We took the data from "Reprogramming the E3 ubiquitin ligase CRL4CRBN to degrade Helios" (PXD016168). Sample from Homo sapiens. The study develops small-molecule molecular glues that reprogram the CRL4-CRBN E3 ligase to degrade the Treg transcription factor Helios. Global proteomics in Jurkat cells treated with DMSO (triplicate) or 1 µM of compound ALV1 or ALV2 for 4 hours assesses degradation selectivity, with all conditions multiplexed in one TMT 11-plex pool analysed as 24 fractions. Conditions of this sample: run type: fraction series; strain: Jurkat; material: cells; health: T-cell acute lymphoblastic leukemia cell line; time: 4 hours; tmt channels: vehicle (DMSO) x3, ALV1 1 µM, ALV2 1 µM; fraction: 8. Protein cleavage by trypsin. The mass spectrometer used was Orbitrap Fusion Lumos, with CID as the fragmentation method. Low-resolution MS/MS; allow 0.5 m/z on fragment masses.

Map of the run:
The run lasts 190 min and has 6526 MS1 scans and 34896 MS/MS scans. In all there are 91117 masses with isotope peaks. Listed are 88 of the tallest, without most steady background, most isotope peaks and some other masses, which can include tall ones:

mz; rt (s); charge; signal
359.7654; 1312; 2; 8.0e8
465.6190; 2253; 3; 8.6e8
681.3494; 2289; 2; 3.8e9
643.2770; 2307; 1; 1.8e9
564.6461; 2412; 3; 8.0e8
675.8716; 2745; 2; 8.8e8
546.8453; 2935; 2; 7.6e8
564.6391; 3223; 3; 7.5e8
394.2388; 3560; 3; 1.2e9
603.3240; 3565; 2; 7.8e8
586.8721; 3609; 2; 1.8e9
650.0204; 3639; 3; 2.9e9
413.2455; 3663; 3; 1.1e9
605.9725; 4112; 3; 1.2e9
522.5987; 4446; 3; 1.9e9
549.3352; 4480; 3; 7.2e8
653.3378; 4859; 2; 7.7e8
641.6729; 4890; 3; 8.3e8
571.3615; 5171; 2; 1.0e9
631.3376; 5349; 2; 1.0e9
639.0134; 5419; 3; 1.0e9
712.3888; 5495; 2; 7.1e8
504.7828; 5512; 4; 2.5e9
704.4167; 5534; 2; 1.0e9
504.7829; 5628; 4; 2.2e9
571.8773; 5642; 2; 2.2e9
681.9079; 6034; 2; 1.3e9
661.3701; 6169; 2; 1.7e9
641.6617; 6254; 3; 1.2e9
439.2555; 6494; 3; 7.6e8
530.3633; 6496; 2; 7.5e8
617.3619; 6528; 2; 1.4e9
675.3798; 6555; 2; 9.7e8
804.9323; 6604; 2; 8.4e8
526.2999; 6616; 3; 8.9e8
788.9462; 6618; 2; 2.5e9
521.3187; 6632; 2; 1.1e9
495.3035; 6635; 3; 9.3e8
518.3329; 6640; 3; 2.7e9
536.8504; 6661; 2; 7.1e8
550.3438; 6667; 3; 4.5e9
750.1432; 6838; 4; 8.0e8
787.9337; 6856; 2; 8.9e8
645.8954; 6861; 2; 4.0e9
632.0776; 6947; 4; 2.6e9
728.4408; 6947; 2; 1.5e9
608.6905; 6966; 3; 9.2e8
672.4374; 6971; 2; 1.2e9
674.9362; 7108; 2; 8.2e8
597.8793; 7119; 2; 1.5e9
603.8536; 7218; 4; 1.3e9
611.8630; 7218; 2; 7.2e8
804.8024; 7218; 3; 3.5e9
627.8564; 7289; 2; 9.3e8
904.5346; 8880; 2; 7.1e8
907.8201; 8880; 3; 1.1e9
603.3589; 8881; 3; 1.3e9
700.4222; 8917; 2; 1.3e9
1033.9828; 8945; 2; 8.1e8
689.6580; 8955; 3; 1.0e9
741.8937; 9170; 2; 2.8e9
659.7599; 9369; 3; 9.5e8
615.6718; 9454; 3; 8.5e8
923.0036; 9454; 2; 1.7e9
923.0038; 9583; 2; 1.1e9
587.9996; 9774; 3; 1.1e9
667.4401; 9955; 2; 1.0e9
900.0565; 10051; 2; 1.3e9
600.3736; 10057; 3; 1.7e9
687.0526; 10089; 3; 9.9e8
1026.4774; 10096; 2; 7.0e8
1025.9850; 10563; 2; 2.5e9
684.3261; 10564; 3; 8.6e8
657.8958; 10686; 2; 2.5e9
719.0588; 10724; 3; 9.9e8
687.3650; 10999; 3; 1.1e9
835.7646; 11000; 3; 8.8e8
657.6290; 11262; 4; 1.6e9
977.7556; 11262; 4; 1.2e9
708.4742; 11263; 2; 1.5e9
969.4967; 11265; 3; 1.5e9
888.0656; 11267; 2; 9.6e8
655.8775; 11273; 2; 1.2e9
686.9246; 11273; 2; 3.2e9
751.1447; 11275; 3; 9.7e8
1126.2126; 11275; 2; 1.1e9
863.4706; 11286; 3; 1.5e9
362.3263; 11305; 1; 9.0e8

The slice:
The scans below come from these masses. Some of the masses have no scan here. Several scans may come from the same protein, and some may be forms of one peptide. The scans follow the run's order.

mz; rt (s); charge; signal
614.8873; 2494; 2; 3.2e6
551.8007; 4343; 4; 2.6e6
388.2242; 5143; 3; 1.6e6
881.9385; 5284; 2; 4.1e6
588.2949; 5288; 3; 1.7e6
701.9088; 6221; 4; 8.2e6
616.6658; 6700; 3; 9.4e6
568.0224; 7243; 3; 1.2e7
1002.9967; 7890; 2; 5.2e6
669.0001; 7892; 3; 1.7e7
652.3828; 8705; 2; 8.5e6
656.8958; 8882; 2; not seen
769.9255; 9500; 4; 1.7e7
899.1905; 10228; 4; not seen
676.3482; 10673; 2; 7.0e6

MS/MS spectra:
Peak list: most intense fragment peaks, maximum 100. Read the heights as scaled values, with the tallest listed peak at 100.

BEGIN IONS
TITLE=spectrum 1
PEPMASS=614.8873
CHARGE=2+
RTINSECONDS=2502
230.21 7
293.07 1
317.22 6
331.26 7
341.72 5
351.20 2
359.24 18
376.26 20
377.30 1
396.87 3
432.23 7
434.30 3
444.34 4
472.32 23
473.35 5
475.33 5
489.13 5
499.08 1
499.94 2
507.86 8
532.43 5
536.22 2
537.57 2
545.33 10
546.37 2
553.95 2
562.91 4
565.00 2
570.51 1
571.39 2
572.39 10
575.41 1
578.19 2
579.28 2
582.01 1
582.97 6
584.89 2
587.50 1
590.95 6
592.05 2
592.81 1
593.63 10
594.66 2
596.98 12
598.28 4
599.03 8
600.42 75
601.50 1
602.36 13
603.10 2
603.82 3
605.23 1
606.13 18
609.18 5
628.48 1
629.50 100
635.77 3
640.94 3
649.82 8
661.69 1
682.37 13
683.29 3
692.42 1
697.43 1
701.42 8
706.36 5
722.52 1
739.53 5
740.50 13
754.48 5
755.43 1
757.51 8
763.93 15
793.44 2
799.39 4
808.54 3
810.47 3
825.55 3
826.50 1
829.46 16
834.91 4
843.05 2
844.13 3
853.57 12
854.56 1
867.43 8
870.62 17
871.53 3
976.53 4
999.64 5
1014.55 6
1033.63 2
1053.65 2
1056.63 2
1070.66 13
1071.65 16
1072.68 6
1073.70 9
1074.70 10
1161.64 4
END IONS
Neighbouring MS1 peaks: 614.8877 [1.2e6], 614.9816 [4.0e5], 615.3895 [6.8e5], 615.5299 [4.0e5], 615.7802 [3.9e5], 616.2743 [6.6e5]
Fragment annotation:
mz,ion
376.26,y1 +K[TMT6plex]
475.33,y2 +V
532.43,y3 +G
629.50,y4 +P
757.51,y5 +Q
870.62,y6 +L
359.24,b1 +[TMT6plex]-E
472.32,b2 +L
600.42,b3 +Q
754.48,b5 +PG
853.57,b6 +V
739.53,y5-H2O
740.50,y5-NH3
331.26,a1
444.34,a2
572.39,a3
825.55,a6
606.13,precursor-H2O++
377.30,y1 iso1
473.35,b2 iso1
601.50,b3 iso1
755.43,b5 iso1
854.56,b6 iso1
871.53,y6 iso1
Leading candidate: [TMT6plex]-ELQPGVK[TMT6plex] (0.99)
From: E3 SUMO-protein ligase PIAS4 (PIAS4, Q8N2W9)

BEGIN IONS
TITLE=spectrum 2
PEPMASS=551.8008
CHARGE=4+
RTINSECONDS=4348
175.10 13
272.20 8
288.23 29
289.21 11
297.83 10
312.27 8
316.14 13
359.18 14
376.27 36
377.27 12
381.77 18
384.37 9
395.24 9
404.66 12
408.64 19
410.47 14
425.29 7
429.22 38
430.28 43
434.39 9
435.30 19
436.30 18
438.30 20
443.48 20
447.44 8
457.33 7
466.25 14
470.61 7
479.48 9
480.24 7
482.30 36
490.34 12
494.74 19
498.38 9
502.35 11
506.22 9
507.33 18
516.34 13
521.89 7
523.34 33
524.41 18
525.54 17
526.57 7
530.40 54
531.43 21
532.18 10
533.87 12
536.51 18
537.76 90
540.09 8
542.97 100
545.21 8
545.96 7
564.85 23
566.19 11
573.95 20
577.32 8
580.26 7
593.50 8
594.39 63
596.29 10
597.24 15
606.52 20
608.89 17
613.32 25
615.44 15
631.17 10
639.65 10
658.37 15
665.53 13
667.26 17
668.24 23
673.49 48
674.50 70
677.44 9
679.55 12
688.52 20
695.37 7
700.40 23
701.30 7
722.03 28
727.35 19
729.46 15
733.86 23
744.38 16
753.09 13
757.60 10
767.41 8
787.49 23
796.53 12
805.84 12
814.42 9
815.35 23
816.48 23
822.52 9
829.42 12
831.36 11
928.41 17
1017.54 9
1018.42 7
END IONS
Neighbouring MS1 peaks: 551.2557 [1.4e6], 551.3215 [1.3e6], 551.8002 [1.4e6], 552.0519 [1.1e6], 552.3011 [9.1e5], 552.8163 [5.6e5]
Fragment annotation:
mz,ion
175.10,y1 +R
312.27,y2 +H
425.29,y3 +L
482.30,y4 +G
613.32,y5 +M
700.40,y6 +S
829.42,y7 +E
608.89,y11++
665.53,y12++ +L
722.03,y13++ +L
757.60,y14++ +A
537.76,y15+++ +P
457.33,b2 +[TMT6plex]-LN
594.39,b3 +H
297.83,b3++
381.77,b5++ +PA
688.52,b11++
753.09,b12++ +E
796.53,b13++ +S
673.49,b4-H2O
674.50,b4-NH3
429.22,a2
701.30,y6 iso1
Leading candidate: [TMT6plex]-LNHPALLASTQESMGLHR (0.99)
From: Pleckstrin homology domain-containing family G member 2 (PLEKHG2, Q9H7P9)

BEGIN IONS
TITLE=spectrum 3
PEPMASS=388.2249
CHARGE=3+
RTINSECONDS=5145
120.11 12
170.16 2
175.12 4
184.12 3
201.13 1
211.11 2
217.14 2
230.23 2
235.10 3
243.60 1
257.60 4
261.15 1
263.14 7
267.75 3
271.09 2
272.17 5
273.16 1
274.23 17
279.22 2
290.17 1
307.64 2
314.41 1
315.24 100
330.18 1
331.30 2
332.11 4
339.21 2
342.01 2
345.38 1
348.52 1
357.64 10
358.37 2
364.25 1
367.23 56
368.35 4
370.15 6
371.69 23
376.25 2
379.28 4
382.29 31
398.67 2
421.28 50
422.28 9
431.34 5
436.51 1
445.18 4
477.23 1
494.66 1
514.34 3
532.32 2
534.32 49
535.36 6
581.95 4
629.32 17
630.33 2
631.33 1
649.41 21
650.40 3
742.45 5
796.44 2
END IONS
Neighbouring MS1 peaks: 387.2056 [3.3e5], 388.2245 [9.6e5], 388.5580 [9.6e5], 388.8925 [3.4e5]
Fragment annotation:
mz,ion
175.12,y1 +R
274.23,y2 +V
421.28,y3 +F
211.11,y3++
534.32,y4 +L
267.75,y4++
649.41,y5 +D
796.44,y6 +F
398.67,y6++
367.23,b1 +[TMT6plex]-H
184.12,b1++
514.34,b2 +F
629.32,b3 +D
315.24,b3++
742.45,b4 +L
371.69,b4++
445.18,b5++ +F
339.21,a1
382.29,precursor-H2O+++
120.11,imm. F
368.35,b1 iso1
422.28,y3 iso1
535.36,y4 iso1
630.33,b3 iso1
650.40,y5 iso1
Leading candidate: [TMT6plex]-HFDLFVR (0.99)
From: MSL complex subunit 3B (MSL3B, P0C860)

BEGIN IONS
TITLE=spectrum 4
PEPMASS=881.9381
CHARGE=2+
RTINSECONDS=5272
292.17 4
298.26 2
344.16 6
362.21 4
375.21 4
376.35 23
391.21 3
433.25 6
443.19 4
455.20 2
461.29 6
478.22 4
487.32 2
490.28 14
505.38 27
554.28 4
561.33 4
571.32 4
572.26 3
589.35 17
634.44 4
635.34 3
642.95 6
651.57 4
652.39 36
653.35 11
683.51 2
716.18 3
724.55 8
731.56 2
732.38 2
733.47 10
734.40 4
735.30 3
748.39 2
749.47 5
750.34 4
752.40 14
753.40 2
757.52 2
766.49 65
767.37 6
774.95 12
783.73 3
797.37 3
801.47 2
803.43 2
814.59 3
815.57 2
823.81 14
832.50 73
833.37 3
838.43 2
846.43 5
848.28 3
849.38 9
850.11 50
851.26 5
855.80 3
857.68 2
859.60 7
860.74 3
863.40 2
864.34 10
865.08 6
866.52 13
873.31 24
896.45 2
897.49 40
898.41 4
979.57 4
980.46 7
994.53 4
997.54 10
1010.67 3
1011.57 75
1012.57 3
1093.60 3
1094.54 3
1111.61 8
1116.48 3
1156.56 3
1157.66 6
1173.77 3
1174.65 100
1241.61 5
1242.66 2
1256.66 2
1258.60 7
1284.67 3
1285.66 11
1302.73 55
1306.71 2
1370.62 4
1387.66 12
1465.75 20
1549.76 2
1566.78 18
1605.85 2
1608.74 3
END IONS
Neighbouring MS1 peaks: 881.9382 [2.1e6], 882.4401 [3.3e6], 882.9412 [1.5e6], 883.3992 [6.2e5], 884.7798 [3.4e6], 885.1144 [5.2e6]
Fragment annotation:
mz,ion
376.35,y1 +K[TMT6plex]
505.38,y2 +E
652.39,y3 +F
766.49,y4 +N
897.49,y5 +M
1011.57,y6 +N
1174.65,y7 +Y
1302.73,y8 +Q
1465.75,y9 +Y
733.47,y9++
1566.78,y10 +T
832.50,y11++ +P
298.26,b3 +VPT
461.29,b4 +Y
589.35,b5 +Q
752.40,b6 +Y
866.52,b7 +N
997.54,b8 +M
1111.61,b9 +N
1258.60,b10 +F
1387.66,b11 +E
487.32,y2-H2O
634.44,y3-H2O
748.39,y4-H2O
749.47,y4-NH3
994.53,y6-NH3
1156.56,y7-H2O
1157.66,y7-NH3
1284.67,y8-H2O
1285.66,y8-NH3
1549.76,y10-NH3
774.95,y10-H2O++
443.19,b4-H2O
571.32,b5-H2O
849.38,b7-NH3
979.57,b8-H2O
980.46,b8-NH3
1093.60,b9-H2O
1094.54,b9-NH3
1241.61,b10-NH3
1370.62,b11-NH3
433.25,a4
561.33,a5
838.43,a7
873.31,precursor-H2O++
653.35,y3 iso1
753.40,b6 iso1
767.37,y4 iso1
898.41,y5 iso1
1012.57,y6 iso1
1242.66,b10-NH3 iso1
Leading candidate: VPTYQYNMNFEK[TMT6plex] (0.99)
From: Caspase-7 (CASP7, P55210)

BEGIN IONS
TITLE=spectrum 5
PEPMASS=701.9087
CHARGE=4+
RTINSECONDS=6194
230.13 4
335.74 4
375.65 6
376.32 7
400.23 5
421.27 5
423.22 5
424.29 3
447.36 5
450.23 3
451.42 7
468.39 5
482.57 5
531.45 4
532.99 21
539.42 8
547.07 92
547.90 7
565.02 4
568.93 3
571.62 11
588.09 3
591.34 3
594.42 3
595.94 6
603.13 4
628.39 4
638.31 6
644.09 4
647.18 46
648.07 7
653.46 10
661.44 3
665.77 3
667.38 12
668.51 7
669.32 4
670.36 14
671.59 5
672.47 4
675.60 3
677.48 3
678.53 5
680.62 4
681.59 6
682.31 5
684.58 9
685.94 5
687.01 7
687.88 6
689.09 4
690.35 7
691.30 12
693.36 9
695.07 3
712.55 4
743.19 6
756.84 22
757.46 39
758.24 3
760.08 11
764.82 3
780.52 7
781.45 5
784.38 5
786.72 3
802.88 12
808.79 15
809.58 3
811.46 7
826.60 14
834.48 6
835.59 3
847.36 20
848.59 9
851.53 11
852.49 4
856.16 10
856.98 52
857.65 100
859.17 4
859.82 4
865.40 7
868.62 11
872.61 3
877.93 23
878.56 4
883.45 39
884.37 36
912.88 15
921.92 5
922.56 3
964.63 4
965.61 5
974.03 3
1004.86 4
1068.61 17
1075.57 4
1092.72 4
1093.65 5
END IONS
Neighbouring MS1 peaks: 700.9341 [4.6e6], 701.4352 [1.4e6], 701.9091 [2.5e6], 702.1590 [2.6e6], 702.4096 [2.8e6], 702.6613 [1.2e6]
Fragment annotation:
mz,ion
400.23,y3 +PQR
684.58,y5 +QR
868.62,y7 +AL
647.18,y11++
760.08,y13++ +PE
808.79,y14++ +P
856.98,y15++ +P
670.36,b4
1092.72,b8
547.07,b8++
756.84,b12++
856.16,b14++ +PT
667.38,y5-NH3
851.53,y7-NH3
653.46,b4-NH3
539.42,y14+++ or y4-NH3
668.51,y5-NH3 iso1
852.49,y7-NH3 iso1
Leading candidate: [TMT6plex]-VGQRPPVEPPPEPTLLALQRPQR (0.99)
From: Histone deacetylase 7 (HDAC7, Q8WUI4)

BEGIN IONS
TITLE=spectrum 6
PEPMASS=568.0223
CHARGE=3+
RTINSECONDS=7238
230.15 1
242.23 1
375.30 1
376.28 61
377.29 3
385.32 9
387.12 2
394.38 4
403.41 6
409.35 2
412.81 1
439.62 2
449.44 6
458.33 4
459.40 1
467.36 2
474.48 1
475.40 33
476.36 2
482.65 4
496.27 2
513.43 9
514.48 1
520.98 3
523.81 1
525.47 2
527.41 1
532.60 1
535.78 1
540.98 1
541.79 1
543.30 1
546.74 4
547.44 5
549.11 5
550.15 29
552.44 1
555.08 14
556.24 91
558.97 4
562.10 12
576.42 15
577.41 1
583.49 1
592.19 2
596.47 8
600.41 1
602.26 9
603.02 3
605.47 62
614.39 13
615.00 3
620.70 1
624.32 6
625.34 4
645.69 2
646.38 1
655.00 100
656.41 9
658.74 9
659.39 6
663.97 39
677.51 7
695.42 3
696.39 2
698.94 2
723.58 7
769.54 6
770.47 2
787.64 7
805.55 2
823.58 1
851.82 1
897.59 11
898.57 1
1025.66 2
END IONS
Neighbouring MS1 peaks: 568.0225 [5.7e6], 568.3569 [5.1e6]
Fragment annotation:
mz,ion
376.28,y1 +K[TMT6plex]
475.40,y2 +V
576.42,y3 +T
677.51,y4 +T
805.55,y5 +Q
403.41,y5++
656.41,b4
769.54,b5 +L
385.32,b5++
897.59,b6 +Q
449.44,b6++
513.43,b7++ +Q
614.39,b9++ +TT
663.97,b10++ +V
659.39,y4-H2O
394.38,y5-H2O++
555.08,b8-H2O++
605.47,b9-H2O++
655.00,b10-H2O++
562.10,precursor-H2O+++
377.29,y1 iso1
476.36,y2 iso1
577.41,y3 iso1
770.47,b5 iso1
898.57,b6 iso1
Leading candidate: [TMT6plex]-ALLELQQTTVK[TMT6plex] (0.99)
From: BRCA2-interacting transcriptional repressor EMSY (EMSY, Q7Z589)

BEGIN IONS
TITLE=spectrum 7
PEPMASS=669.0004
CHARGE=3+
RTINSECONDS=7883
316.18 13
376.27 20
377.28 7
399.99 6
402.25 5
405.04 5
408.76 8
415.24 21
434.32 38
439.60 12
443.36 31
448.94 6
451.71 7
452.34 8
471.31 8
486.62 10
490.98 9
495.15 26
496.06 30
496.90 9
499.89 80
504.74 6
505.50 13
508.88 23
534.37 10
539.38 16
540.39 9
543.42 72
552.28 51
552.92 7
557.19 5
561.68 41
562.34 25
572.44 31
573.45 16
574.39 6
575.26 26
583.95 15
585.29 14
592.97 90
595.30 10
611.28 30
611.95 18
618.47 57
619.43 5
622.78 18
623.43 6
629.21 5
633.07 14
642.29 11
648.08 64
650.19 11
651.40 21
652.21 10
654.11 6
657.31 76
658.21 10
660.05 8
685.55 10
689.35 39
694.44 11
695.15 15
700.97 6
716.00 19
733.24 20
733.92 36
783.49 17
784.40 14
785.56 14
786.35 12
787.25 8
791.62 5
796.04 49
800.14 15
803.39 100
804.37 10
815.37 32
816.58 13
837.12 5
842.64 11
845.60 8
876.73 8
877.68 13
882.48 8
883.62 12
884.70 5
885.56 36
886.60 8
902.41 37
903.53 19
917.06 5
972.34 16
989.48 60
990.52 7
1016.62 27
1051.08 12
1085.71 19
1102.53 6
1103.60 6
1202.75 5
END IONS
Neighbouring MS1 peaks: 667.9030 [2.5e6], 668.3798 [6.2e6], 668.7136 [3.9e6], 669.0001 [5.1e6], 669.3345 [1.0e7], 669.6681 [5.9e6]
Fragment annotation:
mz,ion
316.18,y2 +C[Carbamidomethyl]H
415.24,y3 +V
575.26,y4 +C[Carbamidomethyl]
689.35,y5 +N
803.39,y6 +N
402.25,y6++
902.41,y7 +V
989.48,y8 +S
1102.53,y9 +I
595.30,y10++ +S
694.44,y12++ +PT
471.31,b3 +[TMT6plex]-GIA
618.47,b4 +F
1016.62,b8
508.88,b8++
1103.60,b9 +S
1202.75,b10 +V
716.00,b12++ +NN
796.04,b13++ +C[Carbamidomethyl]
845.60,b14++ +V
557.19,y4-H2O
885.56,b7-H2O
499.89,b8-H2O++
1085.71,b9-H2O
592.97,b10-H2O++
443.36,a3
619.43,b4 iso1
804.37,y6 iso1
886.60,b7-H2O iso1
990.52,y8 iso1
Leading candidate: [TMT6plex]-GIAFPTSISVNNC[Carbamidomethyl]VC[Carbamidomethyl]H (0.99)
From: Proliferation-associated protein 2G4 (PA2G4, Q9UQ80)

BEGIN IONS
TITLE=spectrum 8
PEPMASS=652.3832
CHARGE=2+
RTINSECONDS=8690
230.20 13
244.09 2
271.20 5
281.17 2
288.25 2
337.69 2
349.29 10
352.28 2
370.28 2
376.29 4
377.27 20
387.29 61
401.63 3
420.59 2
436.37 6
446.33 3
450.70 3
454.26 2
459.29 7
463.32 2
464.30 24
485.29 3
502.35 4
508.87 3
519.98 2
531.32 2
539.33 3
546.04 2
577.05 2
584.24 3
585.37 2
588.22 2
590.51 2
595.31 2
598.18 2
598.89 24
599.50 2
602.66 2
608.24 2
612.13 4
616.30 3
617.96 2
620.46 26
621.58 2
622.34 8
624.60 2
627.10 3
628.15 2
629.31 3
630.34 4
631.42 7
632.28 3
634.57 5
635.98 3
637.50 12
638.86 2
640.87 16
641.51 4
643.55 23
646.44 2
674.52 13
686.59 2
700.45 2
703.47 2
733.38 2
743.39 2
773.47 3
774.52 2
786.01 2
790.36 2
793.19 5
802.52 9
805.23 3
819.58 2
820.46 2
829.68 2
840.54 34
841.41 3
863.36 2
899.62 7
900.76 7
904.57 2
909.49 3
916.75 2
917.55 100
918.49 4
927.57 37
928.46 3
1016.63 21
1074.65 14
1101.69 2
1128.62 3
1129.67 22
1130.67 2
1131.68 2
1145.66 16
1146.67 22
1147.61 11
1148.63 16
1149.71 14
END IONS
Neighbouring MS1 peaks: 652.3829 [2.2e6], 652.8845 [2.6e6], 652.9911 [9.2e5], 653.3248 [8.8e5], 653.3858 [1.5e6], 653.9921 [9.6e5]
Fragment annotation:
mz,ion
288.25,y2 +LR
387.29,y3 +V
502.35,y4 +D
630.34,y5 +Q
743.39,y6 +L
840.54,y7 +P
927.57,y8 +S
377.27,b1 +[TMT6plex]-F
464.30,b2 +S
674.52,b4 +PL
802.52,b5 +Q
917.55,b6 +D
1016.63,b7 +V
1129.67,b8 +L
271.20,y2-NH3
370.28,y3-NH3
485.29,y4-NH3
909.49,y8-H2O
446.33,b2-H2O
899.62,b6-H2O
349.29,a1
436.37,a2
643.55,precursor-H2O++
841.41,y7 iso1
918.49,b6 iso1
928.46,y8 iso1
1130.67,b8 iso1
Leading candidate: [TMT6plex]-FSPLQDVLR (0.99)
From: Spindle and centriole-associated protein 1 (SPICE1, Q8N0Z3)

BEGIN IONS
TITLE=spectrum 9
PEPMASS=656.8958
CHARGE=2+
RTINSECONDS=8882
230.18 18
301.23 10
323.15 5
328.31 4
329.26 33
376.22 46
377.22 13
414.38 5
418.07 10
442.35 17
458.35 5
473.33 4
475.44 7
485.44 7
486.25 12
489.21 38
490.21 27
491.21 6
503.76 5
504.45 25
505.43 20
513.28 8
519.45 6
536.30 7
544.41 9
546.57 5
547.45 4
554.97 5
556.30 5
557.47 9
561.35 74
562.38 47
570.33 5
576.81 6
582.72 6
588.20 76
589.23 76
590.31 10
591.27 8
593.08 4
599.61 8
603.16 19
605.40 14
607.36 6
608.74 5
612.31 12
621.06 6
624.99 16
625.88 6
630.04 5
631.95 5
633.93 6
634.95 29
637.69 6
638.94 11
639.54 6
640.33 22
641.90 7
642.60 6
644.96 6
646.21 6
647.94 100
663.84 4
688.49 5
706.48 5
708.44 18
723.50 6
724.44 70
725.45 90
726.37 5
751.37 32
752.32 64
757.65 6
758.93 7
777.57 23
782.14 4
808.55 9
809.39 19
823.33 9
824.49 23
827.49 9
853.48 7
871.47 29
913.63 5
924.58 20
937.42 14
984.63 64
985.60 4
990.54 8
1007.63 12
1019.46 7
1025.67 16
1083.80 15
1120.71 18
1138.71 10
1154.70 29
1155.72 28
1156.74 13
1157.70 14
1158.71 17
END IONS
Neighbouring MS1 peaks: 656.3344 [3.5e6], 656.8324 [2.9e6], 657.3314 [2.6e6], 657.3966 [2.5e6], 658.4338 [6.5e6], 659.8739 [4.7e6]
Fragment annotation:
mz,ion
536.30,y4
607.36,y5 +A
708.44,y6 +T
871.47,y7 +Y
984.63,y8 +I
329.26,b1 +[TMT6plex]-V
442.35,b2 +I
605.40,b3 +Y
706.48,b4 +T
777.57,b5 +A
924.58,b6 +F
1025.67,b7 +T
1138.71,b8 +L
853.48,y7-H2O
688.49,b4-H2O
1007.63,b7-H2O
1120.71,b8-H2O
301.23,a1
414.38,a2
647.94,precursor-H2O++
985.60,y8 iso1
Leading candidate: [TMT6plex]-VIYTAFTLR (0.99)
From: Pseudouridylate synthase PUS7L (PUS7L, Q9H0K6)

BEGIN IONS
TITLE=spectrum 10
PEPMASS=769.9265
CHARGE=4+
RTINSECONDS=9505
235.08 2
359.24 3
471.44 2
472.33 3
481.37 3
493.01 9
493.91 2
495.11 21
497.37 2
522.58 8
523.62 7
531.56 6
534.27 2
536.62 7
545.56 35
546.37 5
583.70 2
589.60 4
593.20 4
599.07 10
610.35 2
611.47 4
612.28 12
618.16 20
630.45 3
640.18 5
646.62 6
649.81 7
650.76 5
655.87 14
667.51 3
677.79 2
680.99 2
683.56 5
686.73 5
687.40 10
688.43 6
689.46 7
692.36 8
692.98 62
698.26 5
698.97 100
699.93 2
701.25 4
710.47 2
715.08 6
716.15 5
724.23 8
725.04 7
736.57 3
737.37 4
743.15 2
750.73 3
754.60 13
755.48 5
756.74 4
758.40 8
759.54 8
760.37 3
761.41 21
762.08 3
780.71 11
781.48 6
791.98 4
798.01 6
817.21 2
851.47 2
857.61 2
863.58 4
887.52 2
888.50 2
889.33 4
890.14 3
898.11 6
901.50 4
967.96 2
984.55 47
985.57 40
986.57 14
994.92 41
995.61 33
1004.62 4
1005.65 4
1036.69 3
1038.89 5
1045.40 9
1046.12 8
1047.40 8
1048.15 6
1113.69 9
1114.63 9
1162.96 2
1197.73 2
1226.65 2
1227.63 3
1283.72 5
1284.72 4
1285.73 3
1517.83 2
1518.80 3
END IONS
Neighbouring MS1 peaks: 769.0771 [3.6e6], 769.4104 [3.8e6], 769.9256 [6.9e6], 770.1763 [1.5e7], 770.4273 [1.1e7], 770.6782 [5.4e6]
Fragment annotation:
mz,ion
359.24,y3 +PSR
472.33,y4 +L
630.45,y6 +GT
687.40,y7 +G
758.40,y8 +A
887.52,y9 +E
984.55,y10 +P
493.01,y10++
1226.65,y12 +LE
1283.72,y13 +G
1517.83,y15 +PH
994.92,y19++
1045.40,y20++ +T
497.37,b3 +[TMT6plex]-GPI
610.35,b4 +L
667.51,b5 +G
754.60,b6 +S
851.47,b7 +P
495.11,b8++ +H
545.56,b9++ +T
724.23,b12++ +PLF
780.71,b13++ +L
599.07,b15+++ +PH
618.16,b16+++ +G
655.87,b17+++ +L
612.28,y6-H2O
1113.69,y11 or y21++
688.43,y7 iso1
755.48,b6 iso1
1284.72,y13 iso1
Leading candidate: [TMT6plex]-GPILGSPHTPLFLPHGLEPEAGGTLPSR (0.99)
From: Histone deacetylase 7 (HDAC7, Q8WUI4)

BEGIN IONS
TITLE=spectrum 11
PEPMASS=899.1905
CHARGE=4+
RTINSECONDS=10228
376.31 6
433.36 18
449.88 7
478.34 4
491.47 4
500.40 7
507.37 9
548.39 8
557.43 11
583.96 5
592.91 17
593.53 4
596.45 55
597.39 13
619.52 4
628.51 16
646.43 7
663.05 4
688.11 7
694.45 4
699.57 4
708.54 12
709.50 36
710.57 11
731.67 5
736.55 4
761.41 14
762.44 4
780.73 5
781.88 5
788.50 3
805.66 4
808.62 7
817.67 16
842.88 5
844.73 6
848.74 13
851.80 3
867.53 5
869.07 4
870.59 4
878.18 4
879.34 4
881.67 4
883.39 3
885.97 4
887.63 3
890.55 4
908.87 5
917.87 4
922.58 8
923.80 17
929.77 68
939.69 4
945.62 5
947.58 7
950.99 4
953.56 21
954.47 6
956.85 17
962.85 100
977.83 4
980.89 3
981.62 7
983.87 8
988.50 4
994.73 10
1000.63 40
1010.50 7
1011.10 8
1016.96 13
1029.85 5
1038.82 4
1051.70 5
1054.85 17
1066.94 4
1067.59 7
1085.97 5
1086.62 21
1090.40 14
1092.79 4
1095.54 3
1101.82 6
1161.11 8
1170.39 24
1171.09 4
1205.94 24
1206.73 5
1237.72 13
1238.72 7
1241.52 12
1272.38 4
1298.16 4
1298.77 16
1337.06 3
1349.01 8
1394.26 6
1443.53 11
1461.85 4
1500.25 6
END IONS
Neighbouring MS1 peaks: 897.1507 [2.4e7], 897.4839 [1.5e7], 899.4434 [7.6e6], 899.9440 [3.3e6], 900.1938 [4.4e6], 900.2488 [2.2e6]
Fragment annotation:
mz,ion
376.31,y1 +K[TMT6plex]
433.36,y2 +G
596.45,y3 +Y
709.50,y4 +I
808.62,y5 +V
922.58,y6 +N
1051.70,y7 +E
1237.72,y9 +GE
1461.85,y11 +SH
1016.96,y16++
1090.40,y17++ +F
1205.94,y19++ +AC[Carbamidomethyl]
1241.52,y20++ +A
1298.16,y21++ +N
983.87,y24+++ +DHT
646.43,b4
761.41,b5 +D
557.43,b8++ +HTN
592.91,b9++ +A
628.51,b10++ +A
708.54,b11++ +C[Carbamidomethyl]
817.67,b13++ +FA
1010.50,b16++ +C[Carbamidomethyl]IL
848.74,b21+++
929.77,b23+++ +EN
1443.53,b24++ +V
962.85,b24+++
1000.63,b25+++ +I
1054.85,b26+++ +Y
1161.11,y18-H2O++
1095.54,b8-H2O
1170.39,y18++ or b19-H2O++
597.39,y3 iso1
710.57,y4 iso1
762.44,b5 iso1
1238.72,y9 iso1
Leading candidate: [TMT6plex]-ASEEDHTNAAC[Carbamidomethyl]FAC[Carbamidomethyl]ILLSHGEENVIYGK[TMT6plex] (0.99)
From: Caspase-7 (CASP7, P55210)

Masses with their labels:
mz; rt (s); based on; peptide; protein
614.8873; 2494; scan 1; [TMT6plex]-ELQPGVK[TMT6plex]; PIAS4
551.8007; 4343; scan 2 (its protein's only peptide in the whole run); [TMT6plex]-LNHPALLASTQESMGLHR; PLEKHG2 (rests on one peptide)
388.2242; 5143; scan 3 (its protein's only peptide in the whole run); [TMT6plex]-HFDLFVR; MSL3B (rests on one peptide)
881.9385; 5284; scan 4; VPTYQYNMNFEK[TMT6plex]; CASP7
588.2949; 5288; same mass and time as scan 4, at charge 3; VPTYQYNMNFEK[TMT6plex]; CASP7
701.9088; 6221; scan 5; [TMT6plex]-VGQRPPVEPPPEPTLLALQRPQR; HDAC7
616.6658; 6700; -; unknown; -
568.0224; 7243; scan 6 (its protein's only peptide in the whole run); [TMT6plex]-ALLELQQTTVK[TMT6plex]; EMSY (rests on one peptide)
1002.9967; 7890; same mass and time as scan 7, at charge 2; [TMT6plex]-GIAFPTSISVNNC[Carbamidomethyl]VC[Carbamidomethyl]H; PA2G4
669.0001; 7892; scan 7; [TMT6plex]-GIAFPTSISVNNC[Carbamidomethyl]VC[Carbamidomethyl]H; PA2G4
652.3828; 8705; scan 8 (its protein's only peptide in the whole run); [TMT6plex]-FSPLQDVLR; SPICE1 (rests on one peptide)
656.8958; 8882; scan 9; [TMT6plex]-VIYTAFTLR; PUS7L
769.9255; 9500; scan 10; [TMT6plex]-GPILGSPHTPLFLPHGLEPEAGGTLPSR; HDAC7
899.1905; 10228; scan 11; [TMT6plex]-ASEEDHTNAAC[Carbamidomethyl]FAC[Carbamidomethyl]ILLSHGEENVIYGK[TMT6plex]; CASP7
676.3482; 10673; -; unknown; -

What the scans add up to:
- Scans 4 and 11: 2 peptides of Caspase-7 (CASP7, P55210). These scans cover residues 55-66 and 126-153 of its 303 residues.
- Scans 5 and 10: 2 peptides of Histone deacetylase 7 (HDAC7, Q8WUI4). These scans cover residues 5-27 and 278-305 of its 952 residues.